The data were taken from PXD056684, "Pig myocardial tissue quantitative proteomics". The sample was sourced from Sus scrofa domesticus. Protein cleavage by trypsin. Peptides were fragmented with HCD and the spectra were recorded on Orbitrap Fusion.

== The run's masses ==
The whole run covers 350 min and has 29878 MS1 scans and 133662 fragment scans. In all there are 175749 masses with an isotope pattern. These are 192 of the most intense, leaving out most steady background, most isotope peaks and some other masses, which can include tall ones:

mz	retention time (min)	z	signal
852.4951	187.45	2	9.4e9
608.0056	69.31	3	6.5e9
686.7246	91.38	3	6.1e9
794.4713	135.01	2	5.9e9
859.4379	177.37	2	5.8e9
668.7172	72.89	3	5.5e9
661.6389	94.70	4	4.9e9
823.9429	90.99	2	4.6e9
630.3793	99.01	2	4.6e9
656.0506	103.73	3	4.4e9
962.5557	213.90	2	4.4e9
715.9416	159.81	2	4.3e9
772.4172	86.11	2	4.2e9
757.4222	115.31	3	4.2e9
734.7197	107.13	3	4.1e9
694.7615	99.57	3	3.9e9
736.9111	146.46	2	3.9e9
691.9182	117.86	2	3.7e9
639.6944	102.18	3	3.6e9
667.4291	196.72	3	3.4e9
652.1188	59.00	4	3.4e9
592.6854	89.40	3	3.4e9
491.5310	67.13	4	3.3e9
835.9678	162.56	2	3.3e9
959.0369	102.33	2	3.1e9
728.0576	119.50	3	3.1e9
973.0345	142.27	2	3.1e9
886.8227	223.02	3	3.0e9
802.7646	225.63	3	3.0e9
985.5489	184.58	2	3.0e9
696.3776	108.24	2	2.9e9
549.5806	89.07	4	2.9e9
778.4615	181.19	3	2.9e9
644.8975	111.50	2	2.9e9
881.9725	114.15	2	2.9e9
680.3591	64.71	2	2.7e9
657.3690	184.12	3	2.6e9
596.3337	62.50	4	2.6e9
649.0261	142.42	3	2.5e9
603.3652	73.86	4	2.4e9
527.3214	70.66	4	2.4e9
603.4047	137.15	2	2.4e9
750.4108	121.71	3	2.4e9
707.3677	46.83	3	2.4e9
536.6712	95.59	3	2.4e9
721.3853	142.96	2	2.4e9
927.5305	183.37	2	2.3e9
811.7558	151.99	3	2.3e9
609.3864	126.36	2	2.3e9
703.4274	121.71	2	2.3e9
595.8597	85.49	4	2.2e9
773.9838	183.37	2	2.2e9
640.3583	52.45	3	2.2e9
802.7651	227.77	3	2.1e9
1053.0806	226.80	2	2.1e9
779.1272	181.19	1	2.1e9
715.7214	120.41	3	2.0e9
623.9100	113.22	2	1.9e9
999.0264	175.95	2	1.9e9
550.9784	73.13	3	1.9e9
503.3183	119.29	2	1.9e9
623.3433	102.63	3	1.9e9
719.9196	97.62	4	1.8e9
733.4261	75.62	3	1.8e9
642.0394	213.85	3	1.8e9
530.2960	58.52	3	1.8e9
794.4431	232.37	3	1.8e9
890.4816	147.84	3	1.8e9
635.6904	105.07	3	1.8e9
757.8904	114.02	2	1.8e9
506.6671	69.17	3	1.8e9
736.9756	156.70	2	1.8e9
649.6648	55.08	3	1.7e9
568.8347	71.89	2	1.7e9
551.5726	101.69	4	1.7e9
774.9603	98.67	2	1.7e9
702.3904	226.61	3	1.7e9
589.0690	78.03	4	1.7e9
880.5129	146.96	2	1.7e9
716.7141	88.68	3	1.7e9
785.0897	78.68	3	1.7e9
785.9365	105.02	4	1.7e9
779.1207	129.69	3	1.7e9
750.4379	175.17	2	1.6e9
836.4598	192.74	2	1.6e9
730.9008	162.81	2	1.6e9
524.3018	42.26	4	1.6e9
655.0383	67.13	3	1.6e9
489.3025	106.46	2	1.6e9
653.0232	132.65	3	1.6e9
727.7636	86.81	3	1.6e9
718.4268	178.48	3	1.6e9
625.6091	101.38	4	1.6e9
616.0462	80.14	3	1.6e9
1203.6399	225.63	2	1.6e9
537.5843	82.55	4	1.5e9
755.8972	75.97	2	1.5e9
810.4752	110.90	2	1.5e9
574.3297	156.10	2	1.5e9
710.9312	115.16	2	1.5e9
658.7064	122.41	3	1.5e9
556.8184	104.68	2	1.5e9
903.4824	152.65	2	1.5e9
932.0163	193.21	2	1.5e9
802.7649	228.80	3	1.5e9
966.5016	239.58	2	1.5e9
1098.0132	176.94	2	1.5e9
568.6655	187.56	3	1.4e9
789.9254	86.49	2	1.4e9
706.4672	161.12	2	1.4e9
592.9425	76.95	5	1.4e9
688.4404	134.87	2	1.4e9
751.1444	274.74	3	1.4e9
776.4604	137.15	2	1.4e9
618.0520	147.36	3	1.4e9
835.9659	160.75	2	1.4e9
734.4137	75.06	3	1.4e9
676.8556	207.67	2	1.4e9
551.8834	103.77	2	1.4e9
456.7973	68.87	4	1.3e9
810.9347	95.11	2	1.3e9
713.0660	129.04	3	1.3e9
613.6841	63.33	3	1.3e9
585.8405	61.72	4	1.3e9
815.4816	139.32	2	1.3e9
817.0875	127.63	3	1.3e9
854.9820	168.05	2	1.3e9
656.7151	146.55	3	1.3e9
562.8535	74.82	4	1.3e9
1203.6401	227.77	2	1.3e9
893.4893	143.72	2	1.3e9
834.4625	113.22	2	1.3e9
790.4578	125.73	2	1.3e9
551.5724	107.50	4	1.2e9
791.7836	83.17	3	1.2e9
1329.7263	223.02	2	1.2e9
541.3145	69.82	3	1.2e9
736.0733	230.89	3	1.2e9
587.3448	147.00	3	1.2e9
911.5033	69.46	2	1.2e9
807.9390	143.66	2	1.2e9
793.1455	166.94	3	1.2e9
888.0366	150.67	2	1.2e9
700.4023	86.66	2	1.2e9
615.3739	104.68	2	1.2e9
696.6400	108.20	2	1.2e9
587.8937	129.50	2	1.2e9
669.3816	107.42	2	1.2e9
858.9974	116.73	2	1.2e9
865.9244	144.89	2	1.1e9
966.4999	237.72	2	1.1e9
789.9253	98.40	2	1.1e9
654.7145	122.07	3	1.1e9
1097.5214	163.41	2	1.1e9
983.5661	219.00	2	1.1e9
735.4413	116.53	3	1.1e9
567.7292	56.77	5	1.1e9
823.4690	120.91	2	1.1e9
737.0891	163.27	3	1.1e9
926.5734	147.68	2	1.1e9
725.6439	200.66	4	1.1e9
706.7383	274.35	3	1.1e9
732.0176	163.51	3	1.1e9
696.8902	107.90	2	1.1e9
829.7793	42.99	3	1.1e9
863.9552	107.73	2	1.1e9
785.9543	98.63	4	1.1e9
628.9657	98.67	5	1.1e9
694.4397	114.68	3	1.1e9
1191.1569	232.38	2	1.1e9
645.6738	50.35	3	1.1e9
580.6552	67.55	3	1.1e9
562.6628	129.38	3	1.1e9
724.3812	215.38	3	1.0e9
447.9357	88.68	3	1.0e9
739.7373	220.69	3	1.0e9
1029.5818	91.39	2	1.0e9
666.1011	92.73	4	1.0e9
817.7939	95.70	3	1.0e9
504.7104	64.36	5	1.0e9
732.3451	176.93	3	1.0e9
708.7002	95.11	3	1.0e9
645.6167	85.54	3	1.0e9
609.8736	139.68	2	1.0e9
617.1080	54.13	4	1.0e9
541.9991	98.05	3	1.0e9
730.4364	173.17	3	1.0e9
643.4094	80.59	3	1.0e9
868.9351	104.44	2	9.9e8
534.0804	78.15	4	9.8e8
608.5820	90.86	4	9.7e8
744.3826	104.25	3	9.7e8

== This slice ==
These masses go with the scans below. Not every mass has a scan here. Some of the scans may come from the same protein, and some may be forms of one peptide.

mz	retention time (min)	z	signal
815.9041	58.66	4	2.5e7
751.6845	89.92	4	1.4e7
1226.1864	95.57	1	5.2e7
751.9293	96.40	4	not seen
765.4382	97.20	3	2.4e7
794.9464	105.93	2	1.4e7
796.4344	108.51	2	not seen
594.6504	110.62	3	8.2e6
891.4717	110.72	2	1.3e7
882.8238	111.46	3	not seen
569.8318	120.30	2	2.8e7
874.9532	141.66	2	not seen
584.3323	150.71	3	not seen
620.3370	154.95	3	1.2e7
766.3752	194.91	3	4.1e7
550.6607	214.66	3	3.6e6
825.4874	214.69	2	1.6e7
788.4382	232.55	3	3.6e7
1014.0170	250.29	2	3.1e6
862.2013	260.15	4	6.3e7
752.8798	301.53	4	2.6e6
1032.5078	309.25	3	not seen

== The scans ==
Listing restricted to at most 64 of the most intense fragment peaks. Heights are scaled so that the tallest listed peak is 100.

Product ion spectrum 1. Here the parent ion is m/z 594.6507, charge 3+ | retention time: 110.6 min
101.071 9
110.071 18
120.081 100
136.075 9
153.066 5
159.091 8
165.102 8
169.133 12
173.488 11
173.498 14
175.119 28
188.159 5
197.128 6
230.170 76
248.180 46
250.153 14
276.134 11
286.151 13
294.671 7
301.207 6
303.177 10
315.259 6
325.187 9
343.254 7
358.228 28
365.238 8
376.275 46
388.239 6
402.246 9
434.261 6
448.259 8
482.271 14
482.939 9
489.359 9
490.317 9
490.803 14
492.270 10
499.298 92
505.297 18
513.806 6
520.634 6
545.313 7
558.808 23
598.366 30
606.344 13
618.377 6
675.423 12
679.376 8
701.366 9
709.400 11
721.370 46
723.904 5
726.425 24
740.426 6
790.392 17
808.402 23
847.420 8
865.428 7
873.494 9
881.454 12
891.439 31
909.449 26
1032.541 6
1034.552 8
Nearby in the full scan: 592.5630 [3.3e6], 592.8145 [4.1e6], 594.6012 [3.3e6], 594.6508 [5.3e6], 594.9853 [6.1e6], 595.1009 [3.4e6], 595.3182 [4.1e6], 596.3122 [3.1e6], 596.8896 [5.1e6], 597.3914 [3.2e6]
Suggested sequence: [TMT6plex]-QFTDSTFQVPVQR
Reliability: confident, 99%
Protein: Ceruloplasmin (I3VKE6)
Fragment annotation: 101.071 (Q immonium), 120.081 (F immonium), 169.133 (int VP-CO), 175.119 (y(1)), 197.128 (int VP), 230.170 (intact tag), 250.153 (y(4)²⁺), 276.134 (int FQ), 286.151 (y(2)-NH3), 303.177 (y(2)), 325.187 (int QVP), 358.228 (b(1)), 402.246 (y(3)), 482.271 (y(4)-NH3), 499.298 (y(4)), 505.297 (b(2)), 598.366 (y(5)), 606.344 (b(3)), 709.400 (y(6)-NH3), 721.370 (b(4)), 726.425 (y(6)), 790.392 (b(5)-H2O), 808.402 (b(5)), 873.494 (y(7)), 881.454 (a(6)), 891.439 (b(6)-H2O), 909.449 (b(6))

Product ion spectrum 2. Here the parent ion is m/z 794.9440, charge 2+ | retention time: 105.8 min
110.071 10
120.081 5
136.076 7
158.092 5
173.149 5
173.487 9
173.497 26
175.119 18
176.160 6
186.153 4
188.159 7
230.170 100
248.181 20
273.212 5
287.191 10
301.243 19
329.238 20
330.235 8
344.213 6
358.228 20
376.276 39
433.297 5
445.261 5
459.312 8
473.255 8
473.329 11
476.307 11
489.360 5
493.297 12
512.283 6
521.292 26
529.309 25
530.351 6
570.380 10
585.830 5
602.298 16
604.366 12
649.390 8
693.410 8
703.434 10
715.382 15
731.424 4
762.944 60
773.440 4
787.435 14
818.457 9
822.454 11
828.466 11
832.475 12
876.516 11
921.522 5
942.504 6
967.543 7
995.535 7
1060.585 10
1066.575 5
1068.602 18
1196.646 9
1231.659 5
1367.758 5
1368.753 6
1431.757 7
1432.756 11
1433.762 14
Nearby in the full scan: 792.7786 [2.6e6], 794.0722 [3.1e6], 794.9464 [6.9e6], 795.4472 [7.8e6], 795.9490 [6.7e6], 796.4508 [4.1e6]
Suggested sequence: [TMT6plex]-GAYPLSIEPTGVR
Reliability: confident, 99%
Protein: Ceruloplasmin (I3VKE6)
Fragment annotation: 136.076 (Y immonium), 158.092 (y(1)-NH3), 175.119 (y(1)), 230.170 (intact tag), 287.191 (b(1)), 330.235 (a(2)), 358.228 (b(2)), 493.297 (a(3)), 512.283 (y(5)-NH3), 521.292 (b(3)), 529.309 (y(5)), 703.434 (a(5)), 731.424 (b(5)), 818.457 (b(6)), 1060.585 (b(8)), 1068.602 (y(10)), 1231.659 (y(11))

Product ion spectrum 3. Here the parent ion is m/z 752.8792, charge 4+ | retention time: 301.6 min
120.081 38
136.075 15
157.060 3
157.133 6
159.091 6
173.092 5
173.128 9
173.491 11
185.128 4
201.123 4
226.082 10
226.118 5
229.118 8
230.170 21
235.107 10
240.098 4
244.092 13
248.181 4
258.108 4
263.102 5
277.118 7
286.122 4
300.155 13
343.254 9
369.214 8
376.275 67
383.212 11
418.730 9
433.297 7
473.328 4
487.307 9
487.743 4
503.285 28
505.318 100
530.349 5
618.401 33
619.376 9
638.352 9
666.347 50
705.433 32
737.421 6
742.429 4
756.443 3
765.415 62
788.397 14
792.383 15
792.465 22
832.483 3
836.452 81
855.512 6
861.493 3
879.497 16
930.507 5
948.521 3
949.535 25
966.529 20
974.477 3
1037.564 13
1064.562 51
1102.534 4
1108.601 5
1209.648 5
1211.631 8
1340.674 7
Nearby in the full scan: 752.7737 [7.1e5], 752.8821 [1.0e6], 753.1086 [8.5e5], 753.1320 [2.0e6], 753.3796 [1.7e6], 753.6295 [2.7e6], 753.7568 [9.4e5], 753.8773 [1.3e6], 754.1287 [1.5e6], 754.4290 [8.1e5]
Suggested sequence: [TMT6plex]-LC[Carbamidomethyl]YVALDFEQEMATAASSSSLEK[TMT6plex]
Reliability: confident, 99%
Protein: Actin, cytoplasmic 1 (ACTB, Q6QAQ1)
Fragment annotation: 120.081 (F immonium), 136.075 (Y immonium), 157.133 (int AL-CO), 173.092 (int AT), 173.128 (int SL-CO), 185.128 (int AL), 201.123 (int SL), 229.118 (int LD), 230.170 (intact tag), 235.107 (int DF-CO), 240.098 (int EQ-H2O), 258.108 (int EQ), 263.102 (int DF), 277.118 (int FE), 300.155 (int ALD), 343.254 (b(1)), 376.275 (y(1)), 487.307 (y(2)-H2O), 503.285 (b(2)), 505.318 (y(2)), 618.401 (y(3)), 638.352 (a(3)), 666.347 (b(3)), 705.433 (y(4)), 737.421 (a(4)), 765.415 (b(4)), 792.465 (y(5)), 836.452 (b(5)), 861.493 (y(6)-H2O), 879.497 (y(6)), 948.521 (y(7)-H2O), 949.535 (b(6)), 966.529 (y(7)), 1037.564 (y(8)), 1064.562 (b(7)), 1108.601 (y(9)), 1209.648 (y(10)), 1211.631 (b(8)), 1340.674 (b(9))

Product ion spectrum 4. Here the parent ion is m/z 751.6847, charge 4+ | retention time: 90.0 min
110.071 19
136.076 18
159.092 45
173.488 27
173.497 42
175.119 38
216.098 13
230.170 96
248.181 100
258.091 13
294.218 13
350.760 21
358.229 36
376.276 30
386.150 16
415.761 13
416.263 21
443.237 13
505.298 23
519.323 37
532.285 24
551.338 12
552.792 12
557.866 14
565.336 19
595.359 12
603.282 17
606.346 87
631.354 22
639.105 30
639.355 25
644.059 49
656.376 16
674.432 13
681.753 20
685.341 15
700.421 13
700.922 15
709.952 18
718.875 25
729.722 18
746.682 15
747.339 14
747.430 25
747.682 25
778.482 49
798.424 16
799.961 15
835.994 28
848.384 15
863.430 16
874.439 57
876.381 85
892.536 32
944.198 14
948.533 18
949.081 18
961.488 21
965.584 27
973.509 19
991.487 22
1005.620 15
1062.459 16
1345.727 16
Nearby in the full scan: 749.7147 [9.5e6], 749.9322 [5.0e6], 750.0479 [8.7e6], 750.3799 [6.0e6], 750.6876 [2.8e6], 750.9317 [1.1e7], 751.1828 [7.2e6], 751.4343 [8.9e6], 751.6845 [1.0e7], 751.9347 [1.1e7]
Suggested sequence: [TMT6plex]-K[TMT6plex]LISVDK[TMT6plex]EQSNIYLQNGPNR
Reliability: probable, 90%
Protein: Ceruloplasmin (I3VKE6)
Fragment annotation: 136.076 (Y immonium), 175.119 (y(1)), 230.170 (intact tag), 294.218 (b(1)²⁺), 350.760 (b(2)²⁺), 443.237 (y(4)), 557.866 (b(6)²⁺), 644.059 (b(11)³⁺), 681.753 (b(12)³⁺), 685.341 (y(6)), 747.430 (parent-NH3⁴⁺), 747.682 (parent-NH3⁴⁺ M+1), 798.424 (y(7)), 961.488 (y(8)), 965.584 (b(11)²⁺)

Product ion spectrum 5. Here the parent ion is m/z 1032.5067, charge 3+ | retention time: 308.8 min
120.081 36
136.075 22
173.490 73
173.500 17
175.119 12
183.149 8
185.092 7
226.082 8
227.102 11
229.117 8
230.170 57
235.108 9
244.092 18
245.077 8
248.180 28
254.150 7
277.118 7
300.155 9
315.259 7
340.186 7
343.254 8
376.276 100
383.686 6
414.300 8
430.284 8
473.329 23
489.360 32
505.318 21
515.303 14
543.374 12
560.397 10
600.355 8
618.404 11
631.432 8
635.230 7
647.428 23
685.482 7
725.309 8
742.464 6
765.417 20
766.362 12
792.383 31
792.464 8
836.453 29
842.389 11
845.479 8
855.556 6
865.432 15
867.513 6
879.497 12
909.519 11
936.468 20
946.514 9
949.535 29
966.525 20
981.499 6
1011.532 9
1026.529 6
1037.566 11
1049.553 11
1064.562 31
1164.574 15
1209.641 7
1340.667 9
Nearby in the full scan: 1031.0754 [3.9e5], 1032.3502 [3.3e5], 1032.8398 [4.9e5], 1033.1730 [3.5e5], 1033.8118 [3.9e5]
Compared with scan 3, this peptide measures about 87.01 Da heavier. The peaks in common include scan 3's b(1), b(4), b(5), b(6), b(7) and b(9). Shifted by that mass: scan 3's y(6) to 966.525 (y(7) here).
Suggested sequence: [TMT6plex]-LC[Carbamidomethyl]YVALDFEQEMATAASSSSLEK[TMT6plex]S
Reliability: probable, 90%
Protein: Actin, cytoplasmic 1 (ACTB, Q6QAQ1)
Fragment annotation: 120.081 (F immonium), 136.075 (Y immonium), 230.170 (intact tag), 300.155 (int ALD), 315.259 (a(1)), 343.254 (b(1)), 765.417 (b(4)), 792.464 (y(5)), 836.453 (b(5)), 879.497 (y(6)), 949.535 (b(6)), 966.525 (y(7)), 1064.562 (b(7)), 1340.667 (b(9))

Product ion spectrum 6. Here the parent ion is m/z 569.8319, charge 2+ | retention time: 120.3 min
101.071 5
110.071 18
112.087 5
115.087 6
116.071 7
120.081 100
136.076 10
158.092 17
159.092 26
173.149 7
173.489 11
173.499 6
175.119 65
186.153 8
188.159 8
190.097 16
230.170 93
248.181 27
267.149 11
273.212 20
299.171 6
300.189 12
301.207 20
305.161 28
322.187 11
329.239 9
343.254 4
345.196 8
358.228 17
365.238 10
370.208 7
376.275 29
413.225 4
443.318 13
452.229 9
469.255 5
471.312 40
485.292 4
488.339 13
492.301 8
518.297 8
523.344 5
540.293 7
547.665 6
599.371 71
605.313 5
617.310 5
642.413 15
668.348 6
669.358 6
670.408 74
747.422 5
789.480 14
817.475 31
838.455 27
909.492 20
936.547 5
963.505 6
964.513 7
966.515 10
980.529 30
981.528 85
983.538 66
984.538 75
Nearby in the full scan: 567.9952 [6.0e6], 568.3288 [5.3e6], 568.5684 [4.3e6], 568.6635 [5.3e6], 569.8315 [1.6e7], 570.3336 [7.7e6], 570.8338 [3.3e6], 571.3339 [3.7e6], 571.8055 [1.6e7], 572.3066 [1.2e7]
Suggested sequence: [TMT6plex]-AGLQAFFR
Reliability: confident, 99%
Protein: Ceruloplasmin (I3VKE6)
Fragment annotation: 101.071 (Q immonium), 112.087 (R-NH3 immonium), 120.081 (F immonium), 158.092 (y(1)-NH3), 175.119 (y(1)), 230.170 (intact tag), 273.212 (a(1)), 299.171 (int GLQ), 301.207 (b(1)), 305.161 (y(2)-NH3), 322.187 (y(2)), 358.228 (b(2)), 370.208 (int GLQA), 443.318 (a(3)), 452.229 (y(3)-NH3), 469.255 (y(3)), 471.312 (b(3)), 540.293 (y(4)), 599.371 (b(4)), 642.413 (a(5)), 668.348 (y(5)), 670.408 (b(5)), 789.480 (a(6)), 817.475 (b(6)), 838.455 (y(7))

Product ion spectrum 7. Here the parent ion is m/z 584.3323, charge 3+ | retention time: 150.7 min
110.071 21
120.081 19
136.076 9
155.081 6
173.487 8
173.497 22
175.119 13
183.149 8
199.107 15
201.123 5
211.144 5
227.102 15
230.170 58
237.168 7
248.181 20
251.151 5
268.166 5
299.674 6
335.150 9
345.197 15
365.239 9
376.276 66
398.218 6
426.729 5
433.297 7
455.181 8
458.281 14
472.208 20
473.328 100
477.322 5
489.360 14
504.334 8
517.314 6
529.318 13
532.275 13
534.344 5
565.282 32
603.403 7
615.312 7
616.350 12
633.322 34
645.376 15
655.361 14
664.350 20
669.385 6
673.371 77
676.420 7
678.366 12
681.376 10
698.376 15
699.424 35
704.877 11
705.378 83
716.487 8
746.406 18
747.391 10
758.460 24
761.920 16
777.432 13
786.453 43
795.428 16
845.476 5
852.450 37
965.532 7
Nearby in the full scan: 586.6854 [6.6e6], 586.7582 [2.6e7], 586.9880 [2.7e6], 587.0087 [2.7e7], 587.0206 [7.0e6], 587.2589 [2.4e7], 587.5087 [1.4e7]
Suggested sequence: [TMT6plex]-DIASGLIGPLIHC[Carbamidomethyl]R
Reliability: confident, 99%
Protein: Ceruloplasmin (I3VKE6)
Fragment annotation: 110.071 (H immonium), 175.119 (y(1)), 230.170 (intact tag), 268.166 (int IGP), 335.150 (y(2)), 345.197 (b(1)), 398.218 (y(6)²⁺), 426.729 (y(7)²⁺), 455.181 (y(3)-NH3), 458.281 (b(2)), 472.208 (y(3)), 529.318 (b(3)), 616.350 (b(4)), 645.376 (a(5)), 655.361 (b(5)-H2O), 673.371 (b(5)), 698.376 (y(5)), 758.460 (a(6)), 786.453 (b(6)), 795.428 (y(6)), 852.450 (y(7)), 965.532 (y(8))

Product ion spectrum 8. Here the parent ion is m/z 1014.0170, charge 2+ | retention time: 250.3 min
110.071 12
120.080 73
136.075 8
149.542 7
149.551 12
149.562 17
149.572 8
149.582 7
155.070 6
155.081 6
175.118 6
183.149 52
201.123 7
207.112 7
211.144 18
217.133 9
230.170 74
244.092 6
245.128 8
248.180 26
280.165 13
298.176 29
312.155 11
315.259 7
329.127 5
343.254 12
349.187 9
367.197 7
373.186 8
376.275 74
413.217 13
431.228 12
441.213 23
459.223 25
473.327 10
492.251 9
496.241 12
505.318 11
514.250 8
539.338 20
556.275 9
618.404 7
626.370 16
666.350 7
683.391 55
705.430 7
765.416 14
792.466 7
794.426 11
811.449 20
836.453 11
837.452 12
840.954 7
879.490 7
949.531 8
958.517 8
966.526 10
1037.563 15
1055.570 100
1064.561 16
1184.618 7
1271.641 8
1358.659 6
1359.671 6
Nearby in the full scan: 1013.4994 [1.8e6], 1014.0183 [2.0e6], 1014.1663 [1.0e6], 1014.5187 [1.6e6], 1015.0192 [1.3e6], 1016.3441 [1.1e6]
Compared with scan 3, the neutral mass is about 981.47 Da lighter. Recurring here: that scan's y(1), y(2), y(3), y(4), y(5), y(6), y(7) and y(8).
Suggested sequence: [TMT6plex]-EQEMATAASSSSLEK[TMT6plex]
Reliability: probable, 90%
Protein: Actin, cytoplasmic 1 (ACTB, Q6QAQ1)
Fragment annotation: 230.170 (intact tag), 376.275 (y(1)), 505.318 (y(2)), 618.404 (y(3)), 705.430 (y(4)), 792.466 (y(5)), 879.490 (y(6)), 966.526 (y(7)), 1037.563 (y(8))

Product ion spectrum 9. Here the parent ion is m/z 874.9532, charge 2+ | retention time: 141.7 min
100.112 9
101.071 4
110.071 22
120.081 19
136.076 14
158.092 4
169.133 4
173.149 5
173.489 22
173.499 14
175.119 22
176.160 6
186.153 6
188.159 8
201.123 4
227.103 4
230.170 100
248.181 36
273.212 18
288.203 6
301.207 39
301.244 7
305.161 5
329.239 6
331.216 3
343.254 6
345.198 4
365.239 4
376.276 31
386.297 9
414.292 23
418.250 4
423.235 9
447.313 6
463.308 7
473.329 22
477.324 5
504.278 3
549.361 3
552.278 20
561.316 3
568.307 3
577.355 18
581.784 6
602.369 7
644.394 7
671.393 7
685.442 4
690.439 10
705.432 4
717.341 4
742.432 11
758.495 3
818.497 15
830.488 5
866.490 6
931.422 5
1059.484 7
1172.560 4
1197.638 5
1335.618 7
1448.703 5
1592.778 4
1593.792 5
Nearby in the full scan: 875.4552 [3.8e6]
Suggested sequence: [TMT6plex]-AIYLQYTDETFR
Reliability: confident, 99%
Protein: Ceruloplasmin (I3VKE6)
Fragment annotation: 101.071 (Q immonium), 120.081 (F immonium), 136.076 (Y immonium), 158.092 (y(1)-NH3), 175.119 (y(1)), 230.170 (intact tag), 273.212 (a(1)), 301.207 (b(1)), 305.161 (y(2)-NH3), 386.297 (a(2)), 414.292 (b(2)), 423.235 (y(3)), 549.361 (a(3)), 552.278 (y(4)), 577.355 (b(3)), 690.439 (b(4)), 818.497 (b(5)), 931.422 (y(7)), 1059.484 (y(8)), 1172.560 (y(9)), 1197.638 (b(8)), 1335.618 (y(10)), 1448.703 (y(11))

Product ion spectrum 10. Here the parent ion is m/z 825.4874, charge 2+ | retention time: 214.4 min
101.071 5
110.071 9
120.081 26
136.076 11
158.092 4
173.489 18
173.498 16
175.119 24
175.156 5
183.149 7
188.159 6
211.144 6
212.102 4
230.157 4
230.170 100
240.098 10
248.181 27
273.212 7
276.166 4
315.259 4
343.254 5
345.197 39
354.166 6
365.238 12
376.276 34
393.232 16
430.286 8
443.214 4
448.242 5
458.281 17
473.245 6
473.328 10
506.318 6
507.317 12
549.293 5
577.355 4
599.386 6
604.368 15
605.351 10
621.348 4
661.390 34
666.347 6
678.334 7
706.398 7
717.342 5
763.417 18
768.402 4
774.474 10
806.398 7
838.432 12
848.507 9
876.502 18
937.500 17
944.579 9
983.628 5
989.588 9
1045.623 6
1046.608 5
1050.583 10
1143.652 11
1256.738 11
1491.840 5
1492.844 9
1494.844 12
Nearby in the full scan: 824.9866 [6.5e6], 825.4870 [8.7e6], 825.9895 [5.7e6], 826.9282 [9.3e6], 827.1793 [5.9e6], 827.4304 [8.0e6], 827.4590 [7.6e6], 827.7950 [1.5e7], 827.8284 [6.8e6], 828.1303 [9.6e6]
Suggested sequence: [TMT6plex]-DIFTGLIGPMK[TMT6plex]
Reliability: confident, 99%
Protein: Ceruloplasmin (I3VKE6)
Fragment annotation: 120.081 (F immonium), 230.170 (intact tag), 345.197 (b(1)), 376.276 (y(1)), 430.286 (a(2)), 458.281 (b(2)), 507.317 (y(2)), 577.355 (a(3)), 604.368 (y(3)), 605.351 (b(3)), 661.390 (y(4)), 706.398 (b(4)), 763.417 (b(5)), 774.474 (y(5)), 848.507 (a(6)), 876.502 (b(6)), 944.579 (y(7)), 989.588 (b(7)), 1045.623 (y(8)), 1046.608 (b(8)), 1143.652 (b(9))
Probably mixed in: [TMT6plex]-YLC[Carbamidomethyl]TAVLPLLTR (2+, m/z 824.99): 175.119 (y(1)), 276.166 (y(2)), 506.318 (b(2)), 599.386 (y(5)), 666.347 (b(3)), 838.432 (b(5)), 937.500 (b(6)), 983.628 (y(9)), 1050.583 (b(7)), 1256.738 (y(11))

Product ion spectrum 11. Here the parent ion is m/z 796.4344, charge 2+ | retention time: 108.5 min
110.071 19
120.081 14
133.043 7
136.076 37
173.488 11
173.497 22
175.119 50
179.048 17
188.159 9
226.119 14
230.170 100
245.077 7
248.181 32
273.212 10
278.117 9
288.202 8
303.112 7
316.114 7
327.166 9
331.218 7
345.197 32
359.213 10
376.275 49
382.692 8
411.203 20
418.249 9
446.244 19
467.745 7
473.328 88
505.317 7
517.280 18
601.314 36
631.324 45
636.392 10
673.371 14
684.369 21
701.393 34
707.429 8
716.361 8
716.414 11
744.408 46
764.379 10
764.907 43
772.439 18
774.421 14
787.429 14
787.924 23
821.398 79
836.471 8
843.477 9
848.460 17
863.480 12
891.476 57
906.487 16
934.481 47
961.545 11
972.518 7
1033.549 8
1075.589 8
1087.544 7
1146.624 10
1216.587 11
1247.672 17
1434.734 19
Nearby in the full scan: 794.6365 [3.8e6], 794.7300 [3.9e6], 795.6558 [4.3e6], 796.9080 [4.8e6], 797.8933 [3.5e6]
Suggested sequence: [TMT6plex]-DTANLFPQTSLR
Reliability: confident, 99%
Protein: Ceruloplasmin (I3VKE6)
Fragment annotation: 120.081 (F immonium), 175.119 (y(1)), 230.170 (intact tag), 288.202 (y(2)), 327.166 (int PQT), 345.197 (b(1)), 418.249 (a(2)), 446.244 (b(2)), 517.280 (b(3)), 631.324 (b(4)), 684.369 (y(6)-NH3), 701.393 (y(6)), 716.414 (a(5)), 744.408 (b(5)), 787.429 (parent-H2O²⁺), 787.924 (parent-NH3²⁺), 848.460 (y(7)), 863.480 (a(6)), 891.476 (b(6)), 961.545 (y(8)), 1075.589 (y(9)), 1146.624 (y(10)), 1247.672 (y(11))
Probably mixed in: [TMT6plex]-EGGQYGLVAAC[Carbamidomethyl]AAGGQGHAM[Oxidation]IVEAYPK[TMT6plex] (4+, m/z 795.65): 376.275 (y(1)), 473.328 (y(2)), 601.314 (b(4)), 636.392 (y(3)), 707.429 (y(4)), 764.379 (b(5)), 821.398 (b(6)), 836.471 (y(5)), 934.481 (b(7)), 1033.549 (b(8))

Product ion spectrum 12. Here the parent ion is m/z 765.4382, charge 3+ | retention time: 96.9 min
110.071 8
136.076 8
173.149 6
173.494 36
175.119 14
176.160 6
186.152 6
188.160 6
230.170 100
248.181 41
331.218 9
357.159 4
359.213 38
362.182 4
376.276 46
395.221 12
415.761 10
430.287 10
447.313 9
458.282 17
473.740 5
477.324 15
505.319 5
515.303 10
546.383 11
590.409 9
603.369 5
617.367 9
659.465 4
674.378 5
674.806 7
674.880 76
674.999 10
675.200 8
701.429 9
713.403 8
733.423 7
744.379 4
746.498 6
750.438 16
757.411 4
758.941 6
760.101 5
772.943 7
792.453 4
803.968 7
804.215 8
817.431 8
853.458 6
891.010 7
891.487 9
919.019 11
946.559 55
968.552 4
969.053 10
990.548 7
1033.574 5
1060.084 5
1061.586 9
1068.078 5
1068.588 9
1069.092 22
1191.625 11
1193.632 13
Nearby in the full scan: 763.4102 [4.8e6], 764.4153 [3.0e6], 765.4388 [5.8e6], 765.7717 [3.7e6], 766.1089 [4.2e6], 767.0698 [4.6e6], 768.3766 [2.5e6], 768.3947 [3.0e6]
Suggested sequence: [TMT6plex]-EVGPTYK[TMT6plex]DPVC[Carbamidomethyl]LTK[TMT6plex]
Reliability: confident, 99%
Protein: Ceruloplasmin (I3VKE6)
Fragment annotation: 136.076 (Y immonium), 230.170 (intact tag), 331.218 (a(1)), 357.159 (int PVC[Carbamidomethyl]), 359.213 (b(1)), 376.276 (y(1)), 430.287 (a(2)), 458.282 (b(2)), 477.324 (y(2)), 515.303 (b(3)), 590.409 (y(3)), 617.367 (b(7)²⁺), 674.880 (b(8)²⁺), 713.403 (b(5)), 750.438 (y(4)), 772.943 (b(10)²⁺), 919.019 (y(12)²⁺), 946.559 (y(6)), 968.552 (y(13)²⁺), 1061.586 (y(7))

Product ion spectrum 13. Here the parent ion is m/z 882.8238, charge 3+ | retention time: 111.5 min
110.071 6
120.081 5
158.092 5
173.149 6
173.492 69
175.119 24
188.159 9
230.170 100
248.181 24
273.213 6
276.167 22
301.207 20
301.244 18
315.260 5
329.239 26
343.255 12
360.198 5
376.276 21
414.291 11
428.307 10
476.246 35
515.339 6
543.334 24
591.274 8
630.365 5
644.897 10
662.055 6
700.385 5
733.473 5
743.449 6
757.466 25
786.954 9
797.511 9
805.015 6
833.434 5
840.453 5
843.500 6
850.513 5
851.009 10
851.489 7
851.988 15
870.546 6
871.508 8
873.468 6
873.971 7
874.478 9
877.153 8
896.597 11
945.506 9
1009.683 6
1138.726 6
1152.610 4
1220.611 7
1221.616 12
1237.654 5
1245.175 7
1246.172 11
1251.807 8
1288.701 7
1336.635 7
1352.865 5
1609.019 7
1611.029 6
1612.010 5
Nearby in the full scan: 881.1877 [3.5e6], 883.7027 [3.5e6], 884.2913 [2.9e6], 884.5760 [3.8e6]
Suggested sequence: [TMT6plex]-LISVDK[TMT6plex]EQSNIYLQNGPNR
Reliability: probable, 90%
Protein: Ceruloplasmin (I3VKE6)
Fragment annotation: 158.092 (y(1)-NH3), 175.119 (y(1)), 230.170 (intact tag), 315.260 (a(1)), 343.255 (b(1)), 757.466 (b(5)), 786.954 (b(10)²⁺), 843.500 (b(11)²⁺), 877.153 (parent-NH3³⁺), 945.506 (y(14)²⁺), 1152.610 (y(18)²⁺)
Probably mixed in: [TMT6plex]-ALTLEIYK[TMT6plex]K[TMT6plex] (2+, m/z 883.57): 376.276 (y(1)), 414.291 (b(2)), 515.339 (b(3)), 870.546 (b(6)), 896.597 (y(3)), 1009.683 (y(4)), 1138.726 (y(5)), 1251.807 (y(6)), 1352.865 (y(7))

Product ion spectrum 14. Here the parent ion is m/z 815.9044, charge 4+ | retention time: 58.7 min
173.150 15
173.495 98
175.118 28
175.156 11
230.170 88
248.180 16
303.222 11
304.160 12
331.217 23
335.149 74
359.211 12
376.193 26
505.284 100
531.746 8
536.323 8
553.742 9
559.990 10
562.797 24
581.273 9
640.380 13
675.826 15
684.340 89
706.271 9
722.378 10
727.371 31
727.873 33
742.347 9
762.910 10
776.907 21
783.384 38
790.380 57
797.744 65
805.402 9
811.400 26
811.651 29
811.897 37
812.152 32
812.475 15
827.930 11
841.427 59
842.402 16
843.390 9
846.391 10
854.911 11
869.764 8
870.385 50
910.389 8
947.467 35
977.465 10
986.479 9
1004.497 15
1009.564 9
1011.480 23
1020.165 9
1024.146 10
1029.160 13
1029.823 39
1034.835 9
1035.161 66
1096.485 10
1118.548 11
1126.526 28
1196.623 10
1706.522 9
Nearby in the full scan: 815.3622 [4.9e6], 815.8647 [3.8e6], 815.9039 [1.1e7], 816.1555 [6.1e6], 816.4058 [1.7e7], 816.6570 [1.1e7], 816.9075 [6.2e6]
Suggested sequence: [TMT6plex]-TYC[Carbamidomethyl]SEPEK[TMT6plex]VEPDNEDFK[TMT6plex]ESNR
Reliability: confident, 99%
Protein: Ceruloplasmin (I3VKE6)
Fragment annotation: 175.118 (y(1)), 230.170 (intact tag), 303.222 (a(1)), 331.217 (b(1)), 376.193 (y(3)), 505.284 (y(6)²⁺), 562.797 (y(7)²⁺), 675.826 (y(9)-NH3²⁺), 684.340 (y(9)²⁺), 722.378 (y(14)³⁺), 727.371 (b(8)²⁺), 727.873 (b(8)²⁺ M+1), 776.907 (b(9)²⁺), 790.380 (y(11)²⁺), 797.744 (y(16)³⁺), 811.400 (parent-H2O⁴⁺), 811.651 (parent-NH3⁴⁺), 811.897 (parent-NH3⁴⁺ M+1), 812.152 (parent-NH3⁴⁺ M+2), 812.475 (int PEK[TMT6plex]VE), 841.427 (b(10)²⁺), 846.391 (y(12)-NH3²⁺), 869.764 (y(18)³⁺), 870.385 (b(5)), 947.467 (b(12)²⁺), 977.465 (y(20)³⁺), 1004.497 (b(13)²⁺), 1009.564 (y(6)), 1096.485 (b(7)), 1126.526 (b(15)²⁺)

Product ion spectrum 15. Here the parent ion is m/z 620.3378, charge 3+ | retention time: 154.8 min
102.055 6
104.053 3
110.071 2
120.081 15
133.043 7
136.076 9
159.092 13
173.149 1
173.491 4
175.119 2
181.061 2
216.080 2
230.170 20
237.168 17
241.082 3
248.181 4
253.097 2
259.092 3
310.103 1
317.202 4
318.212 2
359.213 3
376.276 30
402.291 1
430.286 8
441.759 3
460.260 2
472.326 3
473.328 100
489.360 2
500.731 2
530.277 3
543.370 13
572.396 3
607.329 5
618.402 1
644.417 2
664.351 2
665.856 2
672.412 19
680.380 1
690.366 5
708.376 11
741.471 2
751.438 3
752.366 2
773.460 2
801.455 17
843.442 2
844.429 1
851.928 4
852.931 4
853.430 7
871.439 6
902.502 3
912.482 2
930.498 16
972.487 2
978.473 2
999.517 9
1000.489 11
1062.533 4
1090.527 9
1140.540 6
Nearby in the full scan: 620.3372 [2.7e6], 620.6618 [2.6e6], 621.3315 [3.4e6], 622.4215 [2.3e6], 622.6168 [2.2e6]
Suggested sequence: [TMT6plex]-ETFTYEWTVPK[TMT6plex]
Reliability: confident, 99%
Protein: Ceruloplasmin (I3VKE6)
Fragment annotation: 102.055 (E immonium), 120.081 (F immonium), 136.076 (Y immonium), 159.092 (W immonium), 230.170 (intact tag), 237.168 (y(2)²⁺), 359.213 (b(1)), 376.276 (y(1)), 460.260 (b(2)), 473.328 (y(2)), 572.396 (y(3)), 607.329 (b(3)), 680.380 (a(4)), 690.366 (b(4)-H2O), 708.376 (b(4)), 843.442 (a(5)), 853.430 (b(5)-H2O), 871.439 (b(5)), 972.487 (a(6)), 1000.489 (b(6))

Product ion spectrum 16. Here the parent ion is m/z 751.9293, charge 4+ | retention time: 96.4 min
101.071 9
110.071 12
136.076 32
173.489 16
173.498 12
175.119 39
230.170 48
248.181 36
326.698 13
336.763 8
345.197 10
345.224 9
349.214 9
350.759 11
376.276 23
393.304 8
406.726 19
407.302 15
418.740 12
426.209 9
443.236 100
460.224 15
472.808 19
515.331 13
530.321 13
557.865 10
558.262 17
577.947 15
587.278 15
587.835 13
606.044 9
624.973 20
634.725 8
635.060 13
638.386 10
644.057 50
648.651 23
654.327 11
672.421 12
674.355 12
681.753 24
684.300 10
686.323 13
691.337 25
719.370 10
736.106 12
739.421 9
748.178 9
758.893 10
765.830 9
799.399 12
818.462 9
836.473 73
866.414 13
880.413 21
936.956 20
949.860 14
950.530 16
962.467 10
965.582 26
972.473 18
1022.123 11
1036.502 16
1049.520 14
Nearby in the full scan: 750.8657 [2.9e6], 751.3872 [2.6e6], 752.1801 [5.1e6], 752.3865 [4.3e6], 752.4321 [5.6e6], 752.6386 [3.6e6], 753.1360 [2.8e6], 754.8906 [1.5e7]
Relative to scan 4, the neutral mass is about 0.98 Da heavier. Shared peaks include scan 4's b(2)²⁺, b(6)²⁺, b(11)²⁺, b(11)³⁺, b(12)³⁺, y(1) and y(4). Moved by the same mass: scan 4's y(6) to 686.323, y(7) to 799.399, y(8) to 962.467.
Suggested sequence: [TMT6plex]-K[TMT6plex]LISVDK[TMT6plex]EQSNIYLQN[Deamidated]GPNR
Reliability: confident, 98%
Protein: Ceruloplasmin (I3VKE6)
Fragment annotation: 101.071 (Q immonium), 136.076 (Y immonium), 175.119 (y(1)), 230.170 (intact tag), 350.759 (b(2)²⁺), 407.302 (b(3)²⁺), 426.209 (y(4)-NH3), 443.236 (y(4)), 557.865 (b(6)²⁺), 558.262 (y(5)), 606.044 (b(10)³⁺), 644.057 (b(11)³⁺), 681.753 (b(12)³⁺), 686.323 (y(6)), 736.106 (b(13)³⁺), 799.399 (y(7)), 962.467 (y(8)), 965.582 (b(11)²⁺), 1022.123 (b(12)²⁺)

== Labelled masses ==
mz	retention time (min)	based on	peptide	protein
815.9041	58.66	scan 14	[TMT6plex]-TYC[Carbamidomethyl]SEPEK[TMT6plex]VEPDNEDFK[TMT6plex]ESNR	Ceruloplasmin (I3VKE6)
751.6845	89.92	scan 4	[TMT6plex]-K[TMT6plex]LISVDK[TMT6plex]EQSNIYLQNGPNR	Ceruloplasmin (I3VKE6)
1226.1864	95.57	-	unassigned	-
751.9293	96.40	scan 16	[TMT6plex]-K[TMT6plex]LISVDK[TMT6plex]EQSNIYLQN[Deamidated]GPNR	Ceruloplasmin (I3VKE6)
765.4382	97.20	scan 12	[TMT6plex]-EVGPTYK[TMT6plex]DPVC[Carbamidomethyl]LTK[TMT6plex]	Ceruloplasmin (I3VKE6)
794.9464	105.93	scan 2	[TMT6plex]-GAYPLSIEPTGVR	Ceruloplasmin (I3VKE6)
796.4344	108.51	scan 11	[TMT6plex]-DTANLFPQTSLR	Ceruloplasmin (I3VKE6)
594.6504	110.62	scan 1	[TMT6plex]-QFTDSTFQVPVQR	Ceruloplasmin (I3VKE6)
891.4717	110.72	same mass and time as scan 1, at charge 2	[TMT6plex]-QFTDSTFQVPVQR	Ceruloplasmin (I3VKE6)
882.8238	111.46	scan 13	[TMT6plex]-LISVDK[TMT6plex]EQSNIYLQNGPNR	Ceruloplasmin (I3VKE6)
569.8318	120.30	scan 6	[TMT6plex]-AGLQAFFR	Ceruloplasmin (I3VKE6)
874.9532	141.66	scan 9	[TMT6plex]-AIYLQYTDETFR	Ceruloplasmin (I3VKE6)
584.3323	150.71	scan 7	[TMT6plex]-DIASGLIGPLIHC[Carbamidomethyl]R	Ceruloplasmin (I3VKE6)
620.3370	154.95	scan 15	[TMT6plex]-ETFTYEWTVPK[TMT6plex]	Ceruloplasmin (I3VKE6)
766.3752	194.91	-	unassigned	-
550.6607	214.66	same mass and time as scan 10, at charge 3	[TMT6plex]-DIFTGLIGPMK[TMT6plex]	Ceruloplasmin (I3VKE6)
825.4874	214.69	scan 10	[TMT6plex]-DIFTGLIGPMK[TMT6plex]	Ceruloplasmin (I3VKE6)
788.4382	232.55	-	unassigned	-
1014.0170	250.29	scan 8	[TMT6plex]-EQEMATAASSSSLEK[TMT6plex]	ACTB
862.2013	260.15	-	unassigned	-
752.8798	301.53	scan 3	[TMT6plex]-LC[Carbamidomethyl]YVALDFEQEMATAASSSSLEK[TMT6plex]	ACTB
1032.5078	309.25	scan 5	[TMT6plex]-LC[Carbamidomethyl]YVALDFEQEMATAASSSSLEK[TMT6plex]S	ACTB

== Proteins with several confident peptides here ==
- Scans 1, 2, 4, 6, 7, 9, 10, 11, 12, 13, 14, 15 and 16: 12 peptides of Ceruloplasmin (I3VKE6). These scans cover residues 43-62, 70-81, 188-201, 238-258, 346-353, 469-481, 513-537, 548-558, 673-684 and 786-798 of its 1100 residues.
- Scans 3, 5 and 8: 3 peptides of Actin, cytoplasmic 1 (ACTB, Q6QAQ1). These scans cover residues 216-239 of its 375 residues.